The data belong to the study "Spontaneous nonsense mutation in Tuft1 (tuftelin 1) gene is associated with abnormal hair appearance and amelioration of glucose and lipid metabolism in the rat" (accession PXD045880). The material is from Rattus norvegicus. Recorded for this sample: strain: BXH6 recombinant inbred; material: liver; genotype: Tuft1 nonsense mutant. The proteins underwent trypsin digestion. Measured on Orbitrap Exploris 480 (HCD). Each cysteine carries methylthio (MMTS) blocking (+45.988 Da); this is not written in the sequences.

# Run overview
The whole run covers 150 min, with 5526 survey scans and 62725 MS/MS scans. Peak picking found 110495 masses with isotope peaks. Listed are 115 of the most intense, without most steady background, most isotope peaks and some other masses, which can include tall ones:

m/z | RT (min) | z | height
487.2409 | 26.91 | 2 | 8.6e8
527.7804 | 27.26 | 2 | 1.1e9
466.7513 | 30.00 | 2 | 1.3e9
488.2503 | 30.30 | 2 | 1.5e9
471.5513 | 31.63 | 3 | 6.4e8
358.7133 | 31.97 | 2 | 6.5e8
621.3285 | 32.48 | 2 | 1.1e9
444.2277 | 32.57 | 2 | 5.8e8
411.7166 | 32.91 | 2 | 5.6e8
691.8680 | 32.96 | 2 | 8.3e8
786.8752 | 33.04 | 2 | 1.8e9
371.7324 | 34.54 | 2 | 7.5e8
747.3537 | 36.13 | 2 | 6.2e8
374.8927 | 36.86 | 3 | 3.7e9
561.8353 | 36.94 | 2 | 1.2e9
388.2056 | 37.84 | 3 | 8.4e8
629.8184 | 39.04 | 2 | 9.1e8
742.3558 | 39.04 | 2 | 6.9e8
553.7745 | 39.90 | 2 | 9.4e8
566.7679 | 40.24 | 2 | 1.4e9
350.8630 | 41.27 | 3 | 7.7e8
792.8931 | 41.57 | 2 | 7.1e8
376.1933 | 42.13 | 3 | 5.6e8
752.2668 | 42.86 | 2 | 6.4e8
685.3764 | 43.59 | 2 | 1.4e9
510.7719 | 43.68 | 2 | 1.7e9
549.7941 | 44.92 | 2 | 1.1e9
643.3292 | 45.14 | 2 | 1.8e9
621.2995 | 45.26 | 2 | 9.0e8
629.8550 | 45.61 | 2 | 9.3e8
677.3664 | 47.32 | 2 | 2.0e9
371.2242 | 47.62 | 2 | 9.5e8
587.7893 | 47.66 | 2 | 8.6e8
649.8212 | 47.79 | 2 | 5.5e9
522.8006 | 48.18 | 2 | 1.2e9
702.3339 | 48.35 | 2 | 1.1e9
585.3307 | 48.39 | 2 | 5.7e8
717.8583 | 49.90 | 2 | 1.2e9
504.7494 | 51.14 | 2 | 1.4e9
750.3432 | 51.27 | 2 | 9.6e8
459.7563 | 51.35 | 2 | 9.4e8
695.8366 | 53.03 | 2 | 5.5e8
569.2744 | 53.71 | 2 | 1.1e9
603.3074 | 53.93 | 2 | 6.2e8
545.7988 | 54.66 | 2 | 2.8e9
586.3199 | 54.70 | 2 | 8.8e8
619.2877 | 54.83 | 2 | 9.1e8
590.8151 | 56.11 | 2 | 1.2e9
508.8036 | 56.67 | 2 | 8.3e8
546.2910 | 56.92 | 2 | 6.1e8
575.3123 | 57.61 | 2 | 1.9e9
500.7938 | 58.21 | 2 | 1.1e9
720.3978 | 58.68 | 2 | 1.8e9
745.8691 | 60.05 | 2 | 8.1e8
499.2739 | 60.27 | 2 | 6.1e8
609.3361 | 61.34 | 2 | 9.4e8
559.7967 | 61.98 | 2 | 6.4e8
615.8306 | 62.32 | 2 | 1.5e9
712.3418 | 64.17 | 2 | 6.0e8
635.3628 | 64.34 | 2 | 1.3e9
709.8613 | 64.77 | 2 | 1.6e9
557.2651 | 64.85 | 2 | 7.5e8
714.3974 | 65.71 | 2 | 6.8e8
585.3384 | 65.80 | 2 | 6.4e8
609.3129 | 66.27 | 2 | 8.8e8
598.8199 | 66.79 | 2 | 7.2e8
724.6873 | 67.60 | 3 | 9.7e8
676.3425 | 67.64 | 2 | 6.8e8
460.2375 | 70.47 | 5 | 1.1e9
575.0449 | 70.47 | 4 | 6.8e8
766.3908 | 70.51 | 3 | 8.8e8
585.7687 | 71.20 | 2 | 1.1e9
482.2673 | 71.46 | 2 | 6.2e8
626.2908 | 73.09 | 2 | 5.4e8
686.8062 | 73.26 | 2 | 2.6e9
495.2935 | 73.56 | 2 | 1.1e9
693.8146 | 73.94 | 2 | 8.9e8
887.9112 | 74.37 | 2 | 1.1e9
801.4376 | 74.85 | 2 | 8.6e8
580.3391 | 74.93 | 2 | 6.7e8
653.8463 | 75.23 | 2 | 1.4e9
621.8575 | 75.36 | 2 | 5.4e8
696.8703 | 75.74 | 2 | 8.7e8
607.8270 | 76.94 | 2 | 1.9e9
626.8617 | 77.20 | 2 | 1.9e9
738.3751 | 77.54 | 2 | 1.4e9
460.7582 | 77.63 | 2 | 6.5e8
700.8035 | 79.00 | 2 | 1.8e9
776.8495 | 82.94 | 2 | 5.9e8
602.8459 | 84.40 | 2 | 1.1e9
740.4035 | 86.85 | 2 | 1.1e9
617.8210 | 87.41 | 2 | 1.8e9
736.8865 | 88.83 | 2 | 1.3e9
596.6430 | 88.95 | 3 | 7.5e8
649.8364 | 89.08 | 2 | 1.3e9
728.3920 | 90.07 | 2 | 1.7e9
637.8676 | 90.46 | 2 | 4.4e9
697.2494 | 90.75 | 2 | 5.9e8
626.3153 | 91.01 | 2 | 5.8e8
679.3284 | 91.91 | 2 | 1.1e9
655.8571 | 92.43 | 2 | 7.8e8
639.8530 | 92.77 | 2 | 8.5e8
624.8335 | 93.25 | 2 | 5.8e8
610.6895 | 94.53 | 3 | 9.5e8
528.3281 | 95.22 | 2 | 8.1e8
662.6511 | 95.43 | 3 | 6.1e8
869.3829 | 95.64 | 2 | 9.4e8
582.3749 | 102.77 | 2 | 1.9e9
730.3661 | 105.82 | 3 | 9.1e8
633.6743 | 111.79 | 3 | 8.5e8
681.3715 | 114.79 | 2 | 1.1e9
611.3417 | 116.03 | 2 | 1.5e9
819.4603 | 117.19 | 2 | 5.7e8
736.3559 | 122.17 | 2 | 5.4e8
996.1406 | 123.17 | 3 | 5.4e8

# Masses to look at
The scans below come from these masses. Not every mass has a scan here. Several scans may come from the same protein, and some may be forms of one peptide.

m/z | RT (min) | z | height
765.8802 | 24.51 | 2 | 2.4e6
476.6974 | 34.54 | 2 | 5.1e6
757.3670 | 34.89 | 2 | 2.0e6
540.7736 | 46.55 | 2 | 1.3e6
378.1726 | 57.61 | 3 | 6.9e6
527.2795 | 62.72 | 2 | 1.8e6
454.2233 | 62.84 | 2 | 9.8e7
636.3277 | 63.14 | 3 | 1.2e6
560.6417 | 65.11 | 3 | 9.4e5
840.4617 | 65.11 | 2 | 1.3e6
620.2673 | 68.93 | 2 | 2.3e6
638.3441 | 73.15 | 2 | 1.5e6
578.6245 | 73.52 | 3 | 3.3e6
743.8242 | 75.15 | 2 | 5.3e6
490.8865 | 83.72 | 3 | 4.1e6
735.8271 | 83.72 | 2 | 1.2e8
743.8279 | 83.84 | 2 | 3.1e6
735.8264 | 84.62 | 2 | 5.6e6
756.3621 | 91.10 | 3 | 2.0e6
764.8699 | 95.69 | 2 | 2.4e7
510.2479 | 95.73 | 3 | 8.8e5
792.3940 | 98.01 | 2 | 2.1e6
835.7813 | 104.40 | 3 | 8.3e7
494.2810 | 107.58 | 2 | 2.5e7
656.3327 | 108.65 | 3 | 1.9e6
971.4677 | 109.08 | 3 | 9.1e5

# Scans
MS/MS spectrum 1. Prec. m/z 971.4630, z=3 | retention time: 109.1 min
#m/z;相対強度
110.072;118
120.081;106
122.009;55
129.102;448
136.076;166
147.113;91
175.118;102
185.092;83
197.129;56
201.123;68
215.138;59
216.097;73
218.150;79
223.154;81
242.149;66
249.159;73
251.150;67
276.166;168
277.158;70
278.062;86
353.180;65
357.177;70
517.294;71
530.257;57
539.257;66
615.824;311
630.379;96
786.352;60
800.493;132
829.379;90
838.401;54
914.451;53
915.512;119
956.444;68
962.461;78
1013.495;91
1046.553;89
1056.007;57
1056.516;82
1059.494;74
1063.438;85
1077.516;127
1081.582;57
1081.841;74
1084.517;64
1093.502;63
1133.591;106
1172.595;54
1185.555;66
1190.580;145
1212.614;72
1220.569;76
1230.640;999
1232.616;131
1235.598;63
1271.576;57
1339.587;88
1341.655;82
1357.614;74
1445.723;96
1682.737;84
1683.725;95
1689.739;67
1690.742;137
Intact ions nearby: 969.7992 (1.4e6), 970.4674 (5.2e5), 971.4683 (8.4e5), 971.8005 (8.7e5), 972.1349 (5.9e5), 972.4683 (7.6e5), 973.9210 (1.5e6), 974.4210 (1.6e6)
Assignments: 147.113 [y1], 218.150 [y2], 517.294 [y5], 630.379 [y6], 800.493 [y8], 915.512 [y9], 1046.553 [y10], 1133.591 [y11], 1230.640 [y12], 615.824 [y12 2+], 1445.723 [y14], 277.158 [b2], 1077.516 [b9], 539.257 [b9 2+], 1190.580 [b10], 1339.587 [b11], 1682.737 [b14], 129.102 [y1-H2O], 201.123 [y2-NH3], 1212.614 [y12-H2O], 1341.655 [y13-NH3], 1059.494 [b9-H2O], 530.257 [b9-H2O 2+], 1172.595 [b10-H2O], 249.159 [a2], 185.092 [internal PS], 216.097 [internal QS], 278.062 [internal CQ], 136.076 [imm. Y]
ID: YLKPETEESLCQSQPSMDGILDAIAK
Confidence: confident
Alternatives: -

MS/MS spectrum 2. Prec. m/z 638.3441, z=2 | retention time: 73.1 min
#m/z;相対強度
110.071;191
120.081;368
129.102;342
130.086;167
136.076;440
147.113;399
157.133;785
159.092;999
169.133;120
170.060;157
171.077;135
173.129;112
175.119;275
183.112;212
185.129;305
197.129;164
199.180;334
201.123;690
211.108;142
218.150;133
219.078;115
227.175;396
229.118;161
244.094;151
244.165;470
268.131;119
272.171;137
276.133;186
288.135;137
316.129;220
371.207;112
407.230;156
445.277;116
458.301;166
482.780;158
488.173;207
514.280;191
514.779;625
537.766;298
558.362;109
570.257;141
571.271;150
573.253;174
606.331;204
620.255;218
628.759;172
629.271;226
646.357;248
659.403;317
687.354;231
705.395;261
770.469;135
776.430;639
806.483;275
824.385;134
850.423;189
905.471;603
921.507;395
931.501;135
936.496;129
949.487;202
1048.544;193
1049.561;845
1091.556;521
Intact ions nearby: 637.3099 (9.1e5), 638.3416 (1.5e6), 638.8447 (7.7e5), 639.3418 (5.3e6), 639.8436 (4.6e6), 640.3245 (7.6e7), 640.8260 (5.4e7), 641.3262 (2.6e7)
Assignments: 147.113 [y1], 244.165 [y2], 407.230 [y3], 606.331 [y5], 705.395 [y6], 776.430 [y7], 905.471 [y8], 1091.556 [y9], 185.129 [b2], 371.207 [b3], 129.102 [y1-H2O], 130.086 [y1-NH3], 537.766 [y9-NH3 2+], 157.133 [a2], 136.076 [imm. Y], 159.092 [imm. W]
ID: AIWEAVQAYPK
Confidence: confident
Alternatives: -
Probable second peptide in the scan: EVGADFTIQVAK/2 at m/z 639.34, with 218.150 [y2], 229.118 [b2], 445.277 [y4], 558.362 [y5], 806.483 [y7], 921.507 [y8], 1049.561 [y10]

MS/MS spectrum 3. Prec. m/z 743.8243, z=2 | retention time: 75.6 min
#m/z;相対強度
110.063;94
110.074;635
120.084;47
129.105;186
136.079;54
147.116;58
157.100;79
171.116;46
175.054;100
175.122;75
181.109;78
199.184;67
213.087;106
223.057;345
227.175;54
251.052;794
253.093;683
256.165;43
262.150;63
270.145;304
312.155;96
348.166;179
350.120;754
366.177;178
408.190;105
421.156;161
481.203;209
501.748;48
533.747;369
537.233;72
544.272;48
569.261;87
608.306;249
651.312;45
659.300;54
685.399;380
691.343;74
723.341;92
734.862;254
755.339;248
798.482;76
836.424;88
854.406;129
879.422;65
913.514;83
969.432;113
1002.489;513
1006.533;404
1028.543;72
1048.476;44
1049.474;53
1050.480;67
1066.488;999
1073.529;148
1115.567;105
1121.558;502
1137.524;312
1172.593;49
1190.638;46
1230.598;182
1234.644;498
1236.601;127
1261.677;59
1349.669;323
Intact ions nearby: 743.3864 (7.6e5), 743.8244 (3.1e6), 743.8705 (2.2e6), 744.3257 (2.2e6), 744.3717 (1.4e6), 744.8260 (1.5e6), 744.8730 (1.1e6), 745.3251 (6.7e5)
Assignments: 408.190 [y3], 537.233 [y4], 755.339 [y6], 854.406 [y7], 969.432 [y8], 1066.488 [y9], 533.747 [y9 2+], 1137.524 [y10], 569.261 [y10 2+], 1236.601 [y11], 251.052 [b2], 350.120 [b3], 421.156 [b4], 544.272 [y5-CH4SO], 691.343 [y6-CH4SO], 1002.489 [y9-CH4SO], 1048.476 [y9-H2O], 501.748 [y9-CH4SO 2+], 1073.529 [y10-CH4SO], 1172.593 [y11-CH4SO], 223.057 [a2], 312.155 [internal PDV], 659.300 [internal PDVFAE], 1049.474 [y9-H2O M+1], 1050.480 [y9-H2O M+2]
ID: TCVAPDVFAENM(ox)K
Confidence: confident
Alternatives: -

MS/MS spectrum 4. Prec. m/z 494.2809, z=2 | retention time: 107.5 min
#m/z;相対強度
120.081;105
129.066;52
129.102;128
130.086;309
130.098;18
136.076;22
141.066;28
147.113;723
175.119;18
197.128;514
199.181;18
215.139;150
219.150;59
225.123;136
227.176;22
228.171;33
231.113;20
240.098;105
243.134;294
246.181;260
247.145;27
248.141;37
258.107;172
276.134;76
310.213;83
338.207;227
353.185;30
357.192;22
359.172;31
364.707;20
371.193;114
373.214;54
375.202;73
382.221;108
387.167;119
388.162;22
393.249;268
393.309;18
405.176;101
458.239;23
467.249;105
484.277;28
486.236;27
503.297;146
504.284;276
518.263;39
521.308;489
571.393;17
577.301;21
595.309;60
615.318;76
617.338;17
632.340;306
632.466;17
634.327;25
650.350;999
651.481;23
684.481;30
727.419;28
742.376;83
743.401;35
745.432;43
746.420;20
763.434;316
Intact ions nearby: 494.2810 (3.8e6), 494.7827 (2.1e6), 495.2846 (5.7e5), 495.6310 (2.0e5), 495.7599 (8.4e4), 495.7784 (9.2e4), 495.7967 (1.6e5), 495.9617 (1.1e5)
Assignments: 147.113 [y1], 246.181 [y2], 393.249 [y3], 521.308 [y4], 650.350 [y5], 763.434 [y6], 382.221 [y6 2+], 225.123 [b2], 338.207 [b3], 467.249 [b4], 595.309 [b5], 742.376 [b6], 129.102 [y1-H2O], 130.086 [y1-NH3], 228.171 [y2-H2O], 503.297 [y4-H2O], 504.284 [y4-NH3], 632.340 [y5-H2O], 373.214 [y6-H2O 2+], 577.301 [b5-H2O], 197.128 [a2], 310.213 [a3], 199.181 [internal LL-CO], 215.139 [internal LE-CO], 219.150 [internal FV-CO], 227.176 [internal LL], 240.098 [internal EQ-H2O], 243.134 [internal LE], 247.145 [internal FV], 248.141 [internal QF-CO], 258.107 [internal EQ], 276.134 [internal QF], 371.193 [internal LEQ], 375.202 [internal QFV], 387.167 [internal EQF-H2O], 405.176 [internal EQF], 484.277 [internal LLEQ], 518.263 [internal LEQF], 120.081 [imm. F]
ID: (pyro)-QLLEQFVK
Confidence: confident
Alternatives: -

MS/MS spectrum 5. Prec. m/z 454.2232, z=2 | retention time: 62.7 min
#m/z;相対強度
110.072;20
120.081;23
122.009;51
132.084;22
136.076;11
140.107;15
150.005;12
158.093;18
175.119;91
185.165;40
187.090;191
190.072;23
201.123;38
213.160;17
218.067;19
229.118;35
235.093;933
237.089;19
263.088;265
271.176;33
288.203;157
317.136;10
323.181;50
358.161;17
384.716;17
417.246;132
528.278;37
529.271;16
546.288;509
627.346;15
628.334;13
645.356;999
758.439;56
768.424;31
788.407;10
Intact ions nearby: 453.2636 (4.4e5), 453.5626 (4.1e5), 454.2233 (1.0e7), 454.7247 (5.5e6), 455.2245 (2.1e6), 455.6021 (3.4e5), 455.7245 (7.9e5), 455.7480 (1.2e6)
Assignments: 175.119 [y1], 288.203 [y2], 417.246 [y3], 546.288 [y4], 645.356 [y5], 323.181 [y5 2+], 758.439 [y6], 263.088 [b2], 158.093 [y1-NH3], 271.176 [y2-NH3], 528.278 [y4-H2O], 627.346 [y5-H2O], 628.334 [y5-NH3], 122.009 [a1], 235.093 [a2], 185.165 [internal LV-CO], 201.123 [internal VE-CO], 213.160 [internal LV], 229.118 [internal VE], 358.161 [internal VEE]
ID: CLVEELR
Confidence: confident
Alternatives: -

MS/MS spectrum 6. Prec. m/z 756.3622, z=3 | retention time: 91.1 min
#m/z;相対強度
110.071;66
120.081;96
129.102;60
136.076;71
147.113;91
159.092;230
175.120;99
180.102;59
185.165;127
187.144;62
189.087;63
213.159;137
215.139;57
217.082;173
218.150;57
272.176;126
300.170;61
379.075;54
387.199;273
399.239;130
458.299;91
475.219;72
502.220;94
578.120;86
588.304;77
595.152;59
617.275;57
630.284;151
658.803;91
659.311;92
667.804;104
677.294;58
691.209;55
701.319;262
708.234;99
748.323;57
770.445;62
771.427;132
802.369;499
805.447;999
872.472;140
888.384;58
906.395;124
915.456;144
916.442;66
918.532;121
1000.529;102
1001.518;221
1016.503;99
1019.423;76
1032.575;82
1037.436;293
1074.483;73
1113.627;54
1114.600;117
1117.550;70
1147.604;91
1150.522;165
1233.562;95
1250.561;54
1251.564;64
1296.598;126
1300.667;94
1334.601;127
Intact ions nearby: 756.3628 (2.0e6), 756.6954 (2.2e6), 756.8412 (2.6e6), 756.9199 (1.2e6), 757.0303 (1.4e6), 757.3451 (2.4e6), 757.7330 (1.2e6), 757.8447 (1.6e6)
Assignments: 175.120 [y1], 387.199 [y3], 502.220 [y4], 630.284 [y5], 701.319 [y6], 802.369 [y7], 915.456 [y8], 1016.503 [y9], 1117.550 [y10], 677.294 [b6], 748.323 [b7], 906.395 [b9], 1037.436 [b10], 1150.522 [b11], 1251.564 [b12], 888.384 [b9-H2O], 1019.423 [b10-H2O], 1233.562 [b12-H2O], 617.275 [b12-H2O 2+], 1334.601 [b13-H2O], 667.804 [b13-H2O 2+], 110.071 [imm. H]
ID: (pyro)-QEEGLHAGTMLTTLTAQDPDR
Confidence: confident
Alternatives: -

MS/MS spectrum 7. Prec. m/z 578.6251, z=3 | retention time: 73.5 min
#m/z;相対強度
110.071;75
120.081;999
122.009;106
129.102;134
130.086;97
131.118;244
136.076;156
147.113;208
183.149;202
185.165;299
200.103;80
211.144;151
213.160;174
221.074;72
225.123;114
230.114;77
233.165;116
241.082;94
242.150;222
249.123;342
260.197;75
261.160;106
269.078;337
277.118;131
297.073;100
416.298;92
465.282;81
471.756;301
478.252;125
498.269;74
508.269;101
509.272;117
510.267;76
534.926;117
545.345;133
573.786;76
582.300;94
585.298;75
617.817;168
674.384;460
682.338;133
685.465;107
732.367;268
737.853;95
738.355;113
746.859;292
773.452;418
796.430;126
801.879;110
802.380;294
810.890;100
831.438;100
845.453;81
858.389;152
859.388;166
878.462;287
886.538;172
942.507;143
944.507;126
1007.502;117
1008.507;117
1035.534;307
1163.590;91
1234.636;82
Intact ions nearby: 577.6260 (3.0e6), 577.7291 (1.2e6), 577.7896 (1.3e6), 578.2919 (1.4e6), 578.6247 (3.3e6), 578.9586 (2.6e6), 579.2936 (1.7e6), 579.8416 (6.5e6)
Assignments: 147.113 [y1], 416.298 [y3], 545.345 [y4], 674.384 [y5], 773.452 [y6], 886.538 [y7], 1035.534 [y8], 1163.590 [y9], 582.300 [y9 2+], 1234.636 [y10], 617.817 [y10 2+], 682.338 [y11 2+], 746.859 [y12 2+], 810.890 [y13 2+], 242.150 [b2], 129.102 [y1-H2O], 130.086 [y1-NH3], 573.786 [y9-NH3 2+], 737.853 [y12-H2O 2+], 738.355 [y12-NH3 2+], 801.879 [y13-H2O 2+], 802.380 [y13-NH3 2+], 225.123 [b2-NH3]
ID: IQEEAQCLVEELRK
Confidence: confident
Alternatives: -

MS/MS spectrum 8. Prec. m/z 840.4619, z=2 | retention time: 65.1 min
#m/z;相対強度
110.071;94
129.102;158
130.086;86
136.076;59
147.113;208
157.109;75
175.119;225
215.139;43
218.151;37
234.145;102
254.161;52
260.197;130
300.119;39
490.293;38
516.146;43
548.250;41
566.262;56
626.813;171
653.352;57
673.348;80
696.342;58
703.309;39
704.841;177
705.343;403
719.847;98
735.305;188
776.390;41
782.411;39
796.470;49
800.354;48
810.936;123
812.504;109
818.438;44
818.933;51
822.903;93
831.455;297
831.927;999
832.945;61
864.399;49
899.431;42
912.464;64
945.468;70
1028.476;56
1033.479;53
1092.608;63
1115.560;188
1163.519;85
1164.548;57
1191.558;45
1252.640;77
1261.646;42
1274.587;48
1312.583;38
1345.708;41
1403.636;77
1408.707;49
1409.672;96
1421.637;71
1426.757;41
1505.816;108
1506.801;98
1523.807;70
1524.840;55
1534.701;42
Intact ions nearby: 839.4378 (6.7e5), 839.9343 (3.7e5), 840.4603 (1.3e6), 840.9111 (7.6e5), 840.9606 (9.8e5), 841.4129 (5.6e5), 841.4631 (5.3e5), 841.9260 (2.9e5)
Assignments: 175.119 [y1], 1426.757 [y13], 1523.807 [y14], 254.161 [b2], 1092.608 [b10], 157.109 [y1-H2O], 776.390 [b7-NH3], 831.455 [precursor-H2O 2+]
ID: RPAPEELTVVLGQDR
Confidence: probable
Alternatives: -

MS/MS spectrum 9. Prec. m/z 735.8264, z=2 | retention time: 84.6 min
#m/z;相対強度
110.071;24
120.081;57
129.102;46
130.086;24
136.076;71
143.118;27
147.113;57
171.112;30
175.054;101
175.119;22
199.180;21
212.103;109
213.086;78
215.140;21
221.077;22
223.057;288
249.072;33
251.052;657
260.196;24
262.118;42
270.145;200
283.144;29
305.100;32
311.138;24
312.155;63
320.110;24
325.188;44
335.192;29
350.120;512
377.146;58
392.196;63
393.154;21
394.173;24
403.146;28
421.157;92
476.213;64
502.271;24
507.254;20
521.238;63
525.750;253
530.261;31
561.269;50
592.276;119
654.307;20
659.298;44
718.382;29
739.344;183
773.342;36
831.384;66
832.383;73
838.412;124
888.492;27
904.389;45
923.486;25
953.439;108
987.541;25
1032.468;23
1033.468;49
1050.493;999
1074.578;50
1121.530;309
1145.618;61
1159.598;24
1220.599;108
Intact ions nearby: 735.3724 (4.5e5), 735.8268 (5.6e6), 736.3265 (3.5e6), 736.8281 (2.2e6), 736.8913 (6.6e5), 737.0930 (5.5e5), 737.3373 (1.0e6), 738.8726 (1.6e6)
Against scan 3, this peptide measures about 16.00 Da lighter. Recurring here: scan 3's b2, b3 and b4. Moved by the same mass: scan 3's y3 to 392.196, y4 to 521.238, y6 to 739.344, y7 to 838.412, y8 to 953.439.
Assignments: 147.113 [y1], 392.196 [y3], 521.238 [y4], 592.276 [y5], 739.344 [y6], 838.412 [y7], 953.439 [y8], 1050.493 [y9], 525.750 [y9 2+], 1121.530 [y10], 561.269 [y10 2+], 1220.599 [y11], 251.052 [b2], 350.120 [b3], 421.157 [b4], 129.102 [y1-H2O], 130.086 [y1-NH3], 1033.468 [y9-NH3], 403.146 [b4-H2O], 223.057 [a2], 143.118 [internal VA-CO], 171.112 [internal VA], 213.086 [internal PD], 221.077 [internal CV-CO], 249.072 [internal CV], 312.155 [internal PDV], 320.110 [internal CVA], 530.261 [internal PDVFA], 120.081 [imm. F]
ID: TCVAPDVFAENMK
Confidence: confident
Alternatives: -

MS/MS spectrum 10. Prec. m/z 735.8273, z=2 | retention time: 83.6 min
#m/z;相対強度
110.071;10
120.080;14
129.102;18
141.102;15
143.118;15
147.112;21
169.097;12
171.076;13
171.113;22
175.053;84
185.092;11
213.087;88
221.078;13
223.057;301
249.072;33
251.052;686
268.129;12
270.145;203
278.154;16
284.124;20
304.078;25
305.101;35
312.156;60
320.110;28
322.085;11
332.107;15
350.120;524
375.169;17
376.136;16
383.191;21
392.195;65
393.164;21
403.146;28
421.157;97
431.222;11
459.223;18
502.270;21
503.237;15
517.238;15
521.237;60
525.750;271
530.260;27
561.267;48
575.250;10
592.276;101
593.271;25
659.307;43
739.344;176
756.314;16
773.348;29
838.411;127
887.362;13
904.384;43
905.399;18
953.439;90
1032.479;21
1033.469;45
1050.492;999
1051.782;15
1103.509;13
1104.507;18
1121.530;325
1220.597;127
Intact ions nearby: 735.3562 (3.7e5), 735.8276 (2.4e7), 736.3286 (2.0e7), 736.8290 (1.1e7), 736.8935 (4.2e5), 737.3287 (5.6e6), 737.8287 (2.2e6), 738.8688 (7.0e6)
The same precursor as scan 9. Shared peaks include scan 9's y6, y7, y8, y9, y9 2+, y10, y10 2+ and y11.
Assignments: 147.112 [y1], 278.154 [y2], 392.195 [y3], 521.237 [y4], 592.276 [y5], 739.344 [y6], 838.411 [y7], 953.439 [y8], 1050.492 [y9], 525.750 [y9 2+], 1121.530 [y10], 561.267 [y10 2+], 1220.597 [y11], 251.052 [b2], 350.120 [b3], 421.157 [b4], 129.102 [y1-H2O], 375.169 [y3-NH3], 575.250 [y5-NH3], 1032.479 [y9-H2O], 1033.469 [y9-NH3], 517.238 [y9-NH3 2+], 1103.509 [y10-H2O], 1104.507 [y10-NH3], 332.107 [b3-H2O], 403.146 [b4-H2O], 223.057 [a2], 393.164 [a4], 141.102 [internal AP-CO], 143.118 [internal VA-CO], 169.097 [internal AP], 171.113 [internal VA], 185.092 [internal PD-CO], 213.087 [internal PD], 221.078 [internal CV-CO], 249.072 [internal CV], 284.124 [internal APD], 312.156 [internal PDV], 320.110 [internal CVA], 383.191 [internal VAPD], 459.223 [internal PDVF], 530.260 [internal PDVFA], 659.307 [internal PDVFAE], 120.080 [imm. F]
ID: TCVAPDVFAENMK
Confidence: confident
Alternatives: -

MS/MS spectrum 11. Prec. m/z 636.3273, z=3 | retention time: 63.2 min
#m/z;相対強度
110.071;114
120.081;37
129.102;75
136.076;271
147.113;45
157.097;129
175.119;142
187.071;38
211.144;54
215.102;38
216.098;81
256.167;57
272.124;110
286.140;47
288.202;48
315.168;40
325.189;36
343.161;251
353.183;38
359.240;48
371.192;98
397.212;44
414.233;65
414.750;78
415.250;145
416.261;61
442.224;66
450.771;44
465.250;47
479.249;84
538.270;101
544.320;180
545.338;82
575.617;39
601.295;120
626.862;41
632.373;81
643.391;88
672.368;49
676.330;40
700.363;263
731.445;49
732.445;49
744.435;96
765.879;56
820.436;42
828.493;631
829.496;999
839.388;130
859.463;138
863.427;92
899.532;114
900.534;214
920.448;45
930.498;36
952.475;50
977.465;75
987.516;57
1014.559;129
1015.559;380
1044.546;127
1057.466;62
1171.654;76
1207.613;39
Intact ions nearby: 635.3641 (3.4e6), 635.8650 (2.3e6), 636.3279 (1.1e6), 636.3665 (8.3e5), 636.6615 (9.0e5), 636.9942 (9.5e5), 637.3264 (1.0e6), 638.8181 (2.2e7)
Assignments: 175.119 [y1], 288.202 [y2], 416.261 [y3], 544.320 [y4], 643.391 [y5], 744.435 [y6], 859.463 [y7], 930.498 [y8], 987.516 [y9], 1044.546 [y10], 1207.613 [y11], 601.295 [b5], 700.363 [b6], 863.427 [b7], 920.448 [b8], 977.465 [b9], 120.081 [b2-NH3 2+], 672.368 [a6], 136.076 [imm. Y]
ID: VRPCVVYGGADTVQQIR
Confidence: confident
Alternatives: -
Probable second peptide in the scan: VGVDAPVSSVALR/2 at m/z 635.36, with 157.097 [b2], 256.167 [b3], 359.240 [y3], 371.192 [b4], 545.338 [y5], 632.373 [y6], 731.445 [y7], 828.493 [y8], 899.532 [y9], 1014.559 [y10]

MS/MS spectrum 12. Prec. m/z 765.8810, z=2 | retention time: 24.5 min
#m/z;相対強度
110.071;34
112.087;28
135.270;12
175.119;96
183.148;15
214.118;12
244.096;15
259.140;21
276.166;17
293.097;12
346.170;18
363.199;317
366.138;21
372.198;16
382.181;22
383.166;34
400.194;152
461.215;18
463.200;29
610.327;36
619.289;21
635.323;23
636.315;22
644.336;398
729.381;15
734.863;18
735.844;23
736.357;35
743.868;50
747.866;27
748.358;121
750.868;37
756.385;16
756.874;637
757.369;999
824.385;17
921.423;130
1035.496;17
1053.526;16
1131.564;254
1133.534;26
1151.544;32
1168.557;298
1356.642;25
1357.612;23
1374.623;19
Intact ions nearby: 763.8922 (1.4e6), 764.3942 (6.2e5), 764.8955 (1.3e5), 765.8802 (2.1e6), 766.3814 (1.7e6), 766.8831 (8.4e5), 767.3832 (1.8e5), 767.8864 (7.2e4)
Assignments: 175.119 [y1], 276.166 [y2], 363.199 [y3], 824.385 [y8], 921.423 [y9], 461.215 [y9 2+], 1131.564 [y11], 644.336 [y12 2+], 244.096 [b2], 400.194 [b3], 610.327 [b5], 1053.526 [b10], 1168.557 [b11], 1356.642 [b13], 259.140 [y2-NH3], 346.170 [y3-NH3], 635.323 [y12-H2O 2+], 382.181 [b3-H2O], 383.166 [b3-NH3], 1151.544 [b11-NH3], 619.289 [b12-H2O 2+], 372.198 [a3], 756.874 [precursor-H2O 2+], 757.369 [precursor-NH3 2+], 112.087 [imm. R-NH3]
ID: QDRPLPSTASDSTR
Confidence: confident
Alternatives: -

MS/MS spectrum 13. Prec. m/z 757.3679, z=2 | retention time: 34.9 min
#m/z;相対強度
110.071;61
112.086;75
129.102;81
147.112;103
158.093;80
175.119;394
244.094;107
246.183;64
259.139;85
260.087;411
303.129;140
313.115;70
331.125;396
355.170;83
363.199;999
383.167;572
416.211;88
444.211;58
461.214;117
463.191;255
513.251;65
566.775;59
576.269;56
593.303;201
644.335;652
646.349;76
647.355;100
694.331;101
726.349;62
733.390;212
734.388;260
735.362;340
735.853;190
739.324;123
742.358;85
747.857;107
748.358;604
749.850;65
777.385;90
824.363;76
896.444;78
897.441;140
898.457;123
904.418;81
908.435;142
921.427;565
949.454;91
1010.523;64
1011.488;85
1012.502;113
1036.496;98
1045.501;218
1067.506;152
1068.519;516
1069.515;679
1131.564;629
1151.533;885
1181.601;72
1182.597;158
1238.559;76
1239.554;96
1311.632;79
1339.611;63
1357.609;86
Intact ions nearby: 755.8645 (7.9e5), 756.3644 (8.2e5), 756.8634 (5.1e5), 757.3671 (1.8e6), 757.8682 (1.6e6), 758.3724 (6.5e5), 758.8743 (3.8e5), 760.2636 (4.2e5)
Relative to scan 12, the neutral mass is about 17.03 Da lighter. Shared peaks include that scan's y1, y3, y9, y9 2+, y11 and y12 2+. Moved by the same mass: that scan's b3 to 383.167, b5 to 593.303, b10 to 1036.496, b11 to 1151.533, b13 to 1339.611.
Assignments: 175.119 [y1], 363.199 [y3], 921.427 [y9], 461.214 [y9 2+], 1131.564 [y11], 644.335 [y12 2+], 383.167 [b3], 593.303 [b5], 777.385 [b7], 1036.496 [b10], 1151.533 [b11], 576.269 [b11 2+], 1238.559 [b12], 1339.611 [b13], 158.093 [y1-NH3], 259.139 [y2-NH3], 463.191 [b4-NH3], 355.170 [a3], 748.358 [precursor-H2O 2+], 444.211 [internal PSTAS], 112.086 [imm. R-NH3], 1239.554 [b12 M+1]
ID: (pyro)-QDRPLPSTASDSTR
Confidence: confident
Alternatives: -

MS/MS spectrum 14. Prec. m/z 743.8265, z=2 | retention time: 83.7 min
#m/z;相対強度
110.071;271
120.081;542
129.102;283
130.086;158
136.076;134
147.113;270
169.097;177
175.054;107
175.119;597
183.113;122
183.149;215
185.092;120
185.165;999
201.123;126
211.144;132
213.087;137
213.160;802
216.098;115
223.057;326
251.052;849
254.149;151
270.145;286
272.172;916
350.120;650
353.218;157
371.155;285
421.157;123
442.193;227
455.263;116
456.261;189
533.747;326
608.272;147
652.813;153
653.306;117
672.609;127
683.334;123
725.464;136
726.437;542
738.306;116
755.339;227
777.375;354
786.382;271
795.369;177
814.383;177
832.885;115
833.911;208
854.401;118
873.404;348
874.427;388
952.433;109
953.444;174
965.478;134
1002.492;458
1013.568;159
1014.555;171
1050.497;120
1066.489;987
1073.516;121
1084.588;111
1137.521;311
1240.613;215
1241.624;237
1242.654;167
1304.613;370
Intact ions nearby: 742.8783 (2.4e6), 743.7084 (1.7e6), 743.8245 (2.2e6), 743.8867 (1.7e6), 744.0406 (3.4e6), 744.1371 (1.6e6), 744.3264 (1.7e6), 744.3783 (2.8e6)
Same precursor as scan 3, but 8 min later. Shared peaks include scan 3's b2, b3, b4, y6, y7, y9, y9 2+ and y10.
Assignments: 147.113 [y1], 608.272 [y5], 755.339 [y6], 854.401 [y7], 1066.489 [y9], 533.747 [y9 2+], 1137.521 [y10], 251.052 [b2], 350.120 [b3], 421.157 [b4], 129.102 [y1-H2O], 130.086 [y1-NH3], 738.306 [y6-NH3], 1002.492 [y9-CH4SO], 223.057 [a2], 120.081 [imm. F]
ID: TCVAPDVFAENM(ox)K
Confidence: confident
Alternatives: -

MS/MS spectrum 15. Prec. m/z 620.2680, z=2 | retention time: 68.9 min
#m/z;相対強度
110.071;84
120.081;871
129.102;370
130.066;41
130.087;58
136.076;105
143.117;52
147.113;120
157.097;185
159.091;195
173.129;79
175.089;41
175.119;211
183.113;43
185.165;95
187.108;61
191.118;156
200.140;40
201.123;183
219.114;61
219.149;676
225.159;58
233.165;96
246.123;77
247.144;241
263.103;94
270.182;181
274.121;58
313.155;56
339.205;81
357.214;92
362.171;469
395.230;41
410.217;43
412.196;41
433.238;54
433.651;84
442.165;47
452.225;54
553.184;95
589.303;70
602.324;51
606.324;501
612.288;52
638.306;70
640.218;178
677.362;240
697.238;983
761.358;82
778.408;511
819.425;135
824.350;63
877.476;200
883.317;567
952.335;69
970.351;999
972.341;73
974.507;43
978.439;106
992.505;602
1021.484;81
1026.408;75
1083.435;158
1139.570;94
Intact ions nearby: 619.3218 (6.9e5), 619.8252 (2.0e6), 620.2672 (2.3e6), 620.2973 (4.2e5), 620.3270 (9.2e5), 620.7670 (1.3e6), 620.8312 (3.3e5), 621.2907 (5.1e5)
Assignments: 175.119 [y1], 553.184 [y5], 640.218 [y6], 697.238 [y7], 883.317 [y8], 442.165 [y8 2+], 970.351 [y9], 1083.435 [y10], 157.097 [b2], 270.182 [b3], 357.214 [b4], 433.651 [y8-NH3 2+], 952.335 [y9-H2O], 339.205 [b4-H2O], 129.102 [a2], 159.091 [imm. W]
ID: GVISWGSGCGDR
Confidence: confident
Alternatives: -

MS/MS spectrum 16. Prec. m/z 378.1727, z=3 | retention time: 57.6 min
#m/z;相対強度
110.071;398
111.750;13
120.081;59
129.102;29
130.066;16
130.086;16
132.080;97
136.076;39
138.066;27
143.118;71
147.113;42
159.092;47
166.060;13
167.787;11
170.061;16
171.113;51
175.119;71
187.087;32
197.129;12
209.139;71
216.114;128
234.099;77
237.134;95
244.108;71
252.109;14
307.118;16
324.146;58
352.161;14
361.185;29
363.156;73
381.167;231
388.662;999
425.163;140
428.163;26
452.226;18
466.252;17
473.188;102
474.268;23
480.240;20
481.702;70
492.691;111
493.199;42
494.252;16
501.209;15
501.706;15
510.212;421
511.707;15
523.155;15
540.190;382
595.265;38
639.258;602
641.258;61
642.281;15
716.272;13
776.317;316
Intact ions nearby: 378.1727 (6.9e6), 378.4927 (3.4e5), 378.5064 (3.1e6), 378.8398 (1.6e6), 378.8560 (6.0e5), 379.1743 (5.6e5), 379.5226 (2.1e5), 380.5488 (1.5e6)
Assignments: 175.119 [y1], 425.163 [y3], 540.190 [y4], 639.258 [y5], 776.317 [y6], 388.662 [y6 2+], 481.702 [y7 2+], 510.212 [y8 2+], 171.113 [b2], 494.252 [b4], 473.188 [y7-NH3 2+], 501.209 [y8-H2O 2+], 143.118 [a2], 466.252 [a4], 209.139 [internal HV-CO], 216.114 [internal GW-CO], 237.134 [internal HV], 244.108 [internal GW], 324.146 [internal WH], 352.161 [internal HVD], 381.167 [internal GWH], 110.071 [imm. H], 159.092 [imm. W], 501.706 [y8-H2O 2+ M+1]
ID: LGWHVDCTR
Confidence: confident
Alternatives: -

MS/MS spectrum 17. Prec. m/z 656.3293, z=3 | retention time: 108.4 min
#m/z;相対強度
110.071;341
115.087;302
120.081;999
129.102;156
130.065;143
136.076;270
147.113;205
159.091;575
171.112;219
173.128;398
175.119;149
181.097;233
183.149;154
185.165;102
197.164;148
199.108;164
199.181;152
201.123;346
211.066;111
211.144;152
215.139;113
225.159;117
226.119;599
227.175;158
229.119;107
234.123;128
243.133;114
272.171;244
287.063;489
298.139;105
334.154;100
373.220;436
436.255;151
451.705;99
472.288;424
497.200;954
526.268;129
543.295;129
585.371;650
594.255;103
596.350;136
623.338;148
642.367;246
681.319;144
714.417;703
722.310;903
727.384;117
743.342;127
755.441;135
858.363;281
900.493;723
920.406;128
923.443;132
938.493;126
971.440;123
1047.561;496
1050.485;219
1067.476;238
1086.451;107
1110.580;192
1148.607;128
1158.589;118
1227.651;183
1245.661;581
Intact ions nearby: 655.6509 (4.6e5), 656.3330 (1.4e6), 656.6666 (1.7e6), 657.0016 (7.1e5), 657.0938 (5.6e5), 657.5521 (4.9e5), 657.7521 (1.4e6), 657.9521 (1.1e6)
Assignments: 175.119 [y1], 272.171 [y2], 373.220 [y3], 472.288 [y4], 585.371 [y5], 714.417 [y6], 900.493 [y7], 1047.561 [y8], 1148.607 [y9], 1245.661 [y10], 623.338 [y10 2+], 287.063 [b2], 497.200 [b4], 594.255 [b5], 722.310 [b6], 920.406 [b8], 1067.476 [b9], 1227.651 [y10-H2O], 727.384 [y12-NH3 2+], 451.705 [b8-H2O 2+], 171.112 [internal PT-CO], 173.128 [internal VT-CO], 181.097 [internal PT-H2O], 183.149 [internal PL-CO], 199.108 [internal PT], 201.123 [internal VT], 211.144 [internal PL], 215.139 [internal EL-CO], 226.119 [internal PQ], 243.133 [internal EL], 334.154 [internal FW], 436.255 [internal PLPQ], 110.071 [imm. H], 120.081 [imm. F], 159.091 [imm. W]
ID: HCPLPQPTFWELVTPR
Confidence: confident
Alternatives: -

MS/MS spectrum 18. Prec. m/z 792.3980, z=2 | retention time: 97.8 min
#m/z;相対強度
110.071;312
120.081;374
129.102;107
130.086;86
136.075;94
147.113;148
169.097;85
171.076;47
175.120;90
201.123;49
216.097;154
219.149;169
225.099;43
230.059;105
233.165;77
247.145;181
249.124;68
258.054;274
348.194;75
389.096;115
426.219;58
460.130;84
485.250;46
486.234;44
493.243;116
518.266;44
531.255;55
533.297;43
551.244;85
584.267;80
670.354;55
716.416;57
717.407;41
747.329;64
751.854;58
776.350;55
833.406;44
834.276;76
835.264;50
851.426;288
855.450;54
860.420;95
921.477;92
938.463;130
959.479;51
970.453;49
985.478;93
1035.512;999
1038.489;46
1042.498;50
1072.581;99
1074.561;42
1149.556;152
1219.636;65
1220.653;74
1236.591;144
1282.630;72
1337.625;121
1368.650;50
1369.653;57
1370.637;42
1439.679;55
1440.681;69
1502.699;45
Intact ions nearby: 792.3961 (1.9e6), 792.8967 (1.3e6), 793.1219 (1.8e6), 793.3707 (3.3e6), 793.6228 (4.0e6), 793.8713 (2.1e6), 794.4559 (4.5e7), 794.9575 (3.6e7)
Assignments: 175.120 [y1], 584.267 [y4], 851.426 [y7], 426.219 [y7 2+], 938.463 [y8], 1035.512 [y9], 518.266 [y9 2+], 1149.556 [y10], 1236.591 [y11], 1337.625 [y12], 247.145 [b2], 348.194 [b3], 531.255 [b5-H2O], 219.149 [a2], 169.097 [internal PA], 249.124 [internal FT], 120.081 [imm. F]
ID: VFTSNPSPAVLCFR
Confidence: probable
Alternatives: -

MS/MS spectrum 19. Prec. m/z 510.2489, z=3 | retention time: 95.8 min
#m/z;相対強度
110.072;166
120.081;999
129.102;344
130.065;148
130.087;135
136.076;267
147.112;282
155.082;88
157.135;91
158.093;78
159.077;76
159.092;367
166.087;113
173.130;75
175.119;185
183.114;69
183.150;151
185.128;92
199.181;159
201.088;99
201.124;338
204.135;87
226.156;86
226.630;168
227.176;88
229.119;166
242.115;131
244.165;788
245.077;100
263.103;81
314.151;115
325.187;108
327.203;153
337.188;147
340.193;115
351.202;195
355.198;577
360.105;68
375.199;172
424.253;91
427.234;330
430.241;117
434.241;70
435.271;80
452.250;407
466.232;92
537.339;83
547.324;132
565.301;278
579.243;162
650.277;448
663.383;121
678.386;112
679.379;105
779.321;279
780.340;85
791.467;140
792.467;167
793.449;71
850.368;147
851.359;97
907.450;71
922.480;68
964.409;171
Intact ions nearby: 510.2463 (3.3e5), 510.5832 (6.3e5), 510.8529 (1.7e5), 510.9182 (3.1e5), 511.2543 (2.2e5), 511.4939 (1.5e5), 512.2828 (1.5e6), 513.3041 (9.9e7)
Assignments: 147.112 [y1], 244.165 [y2], 430.241 [y3], 579.243 [y4], 650.277 [y5], 779.321 [y6], 850.368 [y7], 964.409 [y8], 155.082 [b2], 242.115 [b3], 355.198 [b4], 452.250 [b5], 679.379 [b7], 129.102 [y1-H2O], 130.087 [y1-NH3], 226.156 [y2-H2O], 337.188 [b4-H2O], 434.241 [b5-H2O], 547.324 [b6-H2O], 327.203 [a4], 424.253 [a5], 325.187 [internal PLN], 159.092 [imm. W]
ID: PGSLPLNAEACWPK
Confidence: confident
Alternatives: -

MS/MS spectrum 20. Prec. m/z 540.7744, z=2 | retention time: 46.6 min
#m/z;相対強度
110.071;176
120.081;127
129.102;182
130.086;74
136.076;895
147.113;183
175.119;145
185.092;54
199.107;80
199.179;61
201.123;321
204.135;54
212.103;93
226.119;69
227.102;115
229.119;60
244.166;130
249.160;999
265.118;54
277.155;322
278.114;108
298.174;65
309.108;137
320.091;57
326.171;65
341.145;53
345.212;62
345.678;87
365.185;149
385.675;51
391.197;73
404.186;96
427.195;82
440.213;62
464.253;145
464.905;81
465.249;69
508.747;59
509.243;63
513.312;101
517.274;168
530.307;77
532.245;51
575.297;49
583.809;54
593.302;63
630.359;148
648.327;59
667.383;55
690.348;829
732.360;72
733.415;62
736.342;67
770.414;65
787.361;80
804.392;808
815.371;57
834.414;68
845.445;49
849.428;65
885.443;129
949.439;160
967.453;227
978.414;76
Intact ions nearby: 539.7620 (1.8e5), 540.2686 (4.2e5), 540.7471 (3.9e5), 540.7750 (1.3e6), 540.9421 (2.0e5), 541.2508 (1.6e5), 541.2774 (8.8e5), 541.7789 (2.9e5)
Assignments: 147.113 [y1], 365.185 [y3], 464.253 [y4], 593.302 [y5], 690.348 [y6], 345.678 [y6 2+], 804.392 [y7], 967.453 [y8], 277.155 [b2], 391.197 [b3], 129.102 [y1-H2O], 130.086 [y1-NH3], 787.361 [y7-NH3], 949.439 [y8-H2O], 249.160 [a2], 199.107 [internal PE-CO], 201.123 [internal EV-CO], 212.103 [internal NP], 227.102 [internal PE], 229.119 [internal EV], 278.114 [internal YN], 326.171 [internal PEV], 341.145 [internal NPE], 440.213 [internal NPEV], 136.076 [imm. Y]
ID: LYNPEVSMK
Confidence: confident
Alternatives: -

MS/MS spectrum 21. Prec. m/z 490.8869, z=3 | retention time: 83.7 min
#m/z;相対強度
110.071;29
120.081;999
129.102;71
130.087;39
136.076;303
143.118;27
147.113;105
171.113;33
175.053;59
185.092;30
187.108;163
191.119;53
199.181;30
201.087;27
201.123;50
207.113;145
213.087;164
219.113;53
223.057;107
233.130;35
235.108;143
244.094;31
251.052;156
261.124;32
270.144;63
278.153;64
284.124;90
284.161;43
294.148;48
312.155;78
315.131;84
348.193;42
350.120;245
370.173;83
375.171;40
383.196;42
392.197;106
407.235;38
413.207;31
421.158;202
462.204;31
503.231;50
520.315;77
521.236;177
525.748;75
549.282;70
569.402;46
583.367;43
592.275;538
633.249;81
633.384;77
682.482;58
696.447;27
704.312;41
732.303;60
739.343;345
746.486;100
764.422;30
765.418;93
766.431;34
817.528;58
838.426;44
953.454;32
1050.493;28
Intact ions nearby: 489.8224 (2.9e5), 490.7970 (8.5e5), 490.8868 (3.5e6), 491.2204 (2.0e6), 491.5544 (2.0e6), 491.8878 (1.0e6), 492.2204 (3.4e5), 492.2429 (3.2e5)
The same neutral mass as scan 9, in a different charge state. Shared peaks include scan 9's b4, y1, y3, y4, y5, y6, y9 and y9 2+.
Assignments: 147.113 [y1], 278.153 [y2], 392.197 [y3], 521.236 [y4], 261.124 [y4 2+], 592.275 [y5], 739.343 [y6], 370.173 [y6 2+], 1050.493 [y9], 525.748 [y9 2+], 251.052 [b2], 350.120 [b3], 421.158 [b4], 732.303 [b7], 129.102 [y1-H2O], 130.087 [y1-NH3], 375.171 [y3-NH3], 503.231 [y4-H2O], 223.057 [a2], 704.312 [a7], 143.118 [internal VA-CO], 171.113 [internal VA], 185.092 [internal PD-CO], 191.119 [internal FA-CO], 201.087 [internal AE], 213.087 [internal PD], 219.113 [internal FA], 244.094 [internal EN], 284.124 [internal APD], 312.155 [internal PDV], 315.131 [internal AEN], 383.196 [internal VAPD], 120.081 [imm. F]
ID: TCVAPDVFAENMK
Confidence: confident
Alternatives: -

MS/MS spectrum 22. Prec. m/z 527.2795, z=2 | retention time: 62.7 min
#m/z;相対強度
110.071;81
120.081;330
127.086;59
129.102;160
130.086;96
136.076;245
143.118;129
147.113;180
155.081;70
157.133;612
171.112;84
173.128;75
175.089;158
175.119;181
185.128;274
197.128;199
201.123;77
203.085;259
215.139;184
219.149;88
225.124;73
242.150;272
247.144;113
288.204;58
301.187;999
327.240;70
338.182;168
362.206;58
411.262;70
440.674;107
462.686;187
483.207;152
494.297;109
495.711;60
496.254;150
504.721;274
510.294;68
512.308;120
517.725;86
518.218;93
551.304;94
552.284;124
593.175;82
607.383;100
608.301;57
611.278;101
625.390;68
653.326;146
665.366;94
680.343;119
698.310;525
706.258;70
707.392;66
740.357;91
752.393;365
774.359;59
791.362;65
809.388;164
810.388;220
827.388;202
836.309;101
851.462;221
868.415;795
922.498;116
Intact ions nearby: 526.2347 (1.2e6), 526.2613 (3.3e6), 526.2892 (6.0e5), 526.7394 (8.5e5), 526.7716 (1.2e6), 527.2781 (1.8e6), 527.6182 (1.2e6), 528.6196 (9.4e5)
Assignments: 175.119 [y1], 338.182 [y2], 665.366 [y5], 752.393 [y6], 851.462 [y7], 922.498 [y8], 203.085 [b2], 175.089 [a2], 136.076 [imm. Y]
ID: MAVSIVDYR
Confidence: probable
Alternatives: -

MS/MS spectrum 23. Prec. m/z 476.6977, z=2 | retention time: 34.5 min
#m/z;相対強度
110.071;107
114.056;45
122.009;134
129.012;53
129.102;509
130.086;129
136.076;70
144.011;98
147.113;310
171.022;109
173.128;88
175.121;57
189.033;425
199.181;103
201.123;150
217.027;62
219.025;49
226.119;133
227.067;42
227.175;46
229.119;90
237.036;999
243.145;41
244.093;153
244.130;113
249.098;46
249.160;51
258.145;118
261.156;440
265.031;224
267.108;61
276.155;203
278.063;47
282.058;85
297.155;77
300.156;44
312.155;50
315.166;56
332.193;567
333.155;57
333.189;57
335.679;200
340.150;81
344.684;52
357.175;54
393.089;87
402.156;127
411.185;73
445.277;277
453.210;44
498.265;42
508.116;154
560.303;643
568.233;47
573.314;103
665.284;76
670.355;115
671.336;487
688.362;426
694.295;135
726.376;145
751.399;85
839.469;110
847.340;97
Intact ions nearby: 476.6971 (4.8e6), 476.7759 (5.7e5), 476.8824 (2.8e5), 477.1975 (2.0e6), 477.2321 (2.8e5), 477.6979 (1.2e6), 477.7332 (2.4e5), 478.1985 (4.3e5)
Assignments: 147.113 [y1], 261.156 [y2], 332.193 [y3], 445.277 [y4], 560.303 [y5], 688.362 [y6], 344.684 [y6 2+], 265.031 [b2], 393.089 [b3], 508.116 [b4], 129.102 [y1-H2O], 130.086 [y1-NH3], 243.145 [y2-H2O], 244.130 [y2-NH3], 315.166 [y3-NH3], 670.355 [y6-H2O], 671.336 [y6-NH3], 335.679 [y6-H2O 2+], 237.036 [a2], 201.123 [internal DI-CO], 229.119 [internal DI], 244.093 [internal QD], 278.063 [internal CQ], 300.156 [internal DIA], 357.175 [internal QDI]
ID: DCQDIANK
Confidence: confident
Alternatives: -
Probable second peptide in the scan: RYAMGDAPDYDR/3 at m/z 477.21, with 175.121 [y1], 453.210 [y3], 568.233 [y4], 665.284 [y5], 694.295 [b6]

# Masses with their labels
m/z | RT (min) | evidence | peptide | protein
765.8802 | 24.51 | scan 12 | QDRPLPSTASDSTR | Soat2
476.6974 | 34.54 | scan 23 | DCQDIANK | Fgg
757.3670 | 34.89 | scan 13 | (pyro)-QDRPLPSTASDSTR | Soat2
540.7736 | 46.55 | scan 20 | LYNPEVSMK | Diaph2
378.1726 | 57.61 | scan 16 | LGWHVDCTR | Paqr9
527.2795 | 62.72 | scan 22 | MAVSIVDYR | Eepd1
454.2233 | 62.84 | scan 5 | CLVEELR | Cyp2c11 (or a close relative)
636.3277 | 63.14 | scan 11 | VRPCVVYGGADTVQQIR | Ddx3y
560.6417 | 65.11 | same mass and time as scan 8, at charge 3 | RPAPEELTVVLGQDR | F12
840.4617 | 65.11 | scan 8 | RPAPEELTVVLGQDR | F12
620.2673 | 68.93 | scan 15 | GVISWGSGCGDR | F12
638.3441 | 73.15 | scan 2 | AIWEAVQAYPK | Soat2
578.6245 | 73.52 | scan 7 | IQEEAQCLVEELRK | Cyp2c11 (or a close relative)
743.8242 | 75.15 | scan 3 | TCVAPDVFAENM(ox)K | Hmgcs1
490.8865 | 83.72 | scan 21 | TCVAPDVFAENMK | Hmgcs1
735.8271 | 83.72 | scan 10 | TCVAPDVFAENMK | Hmgcs1
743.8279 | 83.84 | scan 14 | TCVAPDVFAENM(ox)K | Hmgcs1
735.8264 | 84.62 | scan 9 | TCVAPDVFAENMK | Hmgcs1
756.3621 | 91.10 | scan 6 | (pyro)-QEEGLHAGTMLTTLTAQDPDR | Cdh2
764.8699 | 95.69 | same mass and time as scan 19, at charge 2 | PGSLPLNAEACWPK | Hmgcs1
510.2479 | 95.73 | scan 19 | PGSLPLNAEACWPK | Hmgcs1
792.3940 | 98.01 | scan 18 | VFTSNPSPAVLCFR | Fcho2
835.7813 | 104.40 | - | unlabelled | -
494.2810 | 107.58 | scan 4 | (pyro)-QLLEQFVK | Hacl1
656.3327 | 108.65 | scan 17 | HCPLPQPTFWELVTPR | Soat2
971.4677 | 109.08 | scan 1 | YLKPETEESLCQSQPSMDGILDAIAK | Exoc3

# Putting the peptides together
- Scans 2, 12, 13 and 17: 3 peptides of Sterol O-acyltransferase 2 (Soat2, Q7TQM4). These scans cover residues 65-89 and 503-518 of its 524 residues.
- Scans 3, 9, 10, 14, 19 and 21: 2 peptides of Hydroxymethylglutaryl-CoA synthase, cytoplasmic (Hmgcs1, P17425). These scans cover residues 2-15 and 416-428 of its 520 residues.
- Scans 5 and 7: 2 peptides of Cytochrome P450 2C11 (Cyp2c11, P08683). These scans cover residues 145-158 of its 500 residues. Each could also come from a close relative.
- Scans 8 and 15: 2 peptides of Coagulation factor XII (F12, D3ZTE0). These scans cover residues 398-412 and 562-573 of its 595 residues.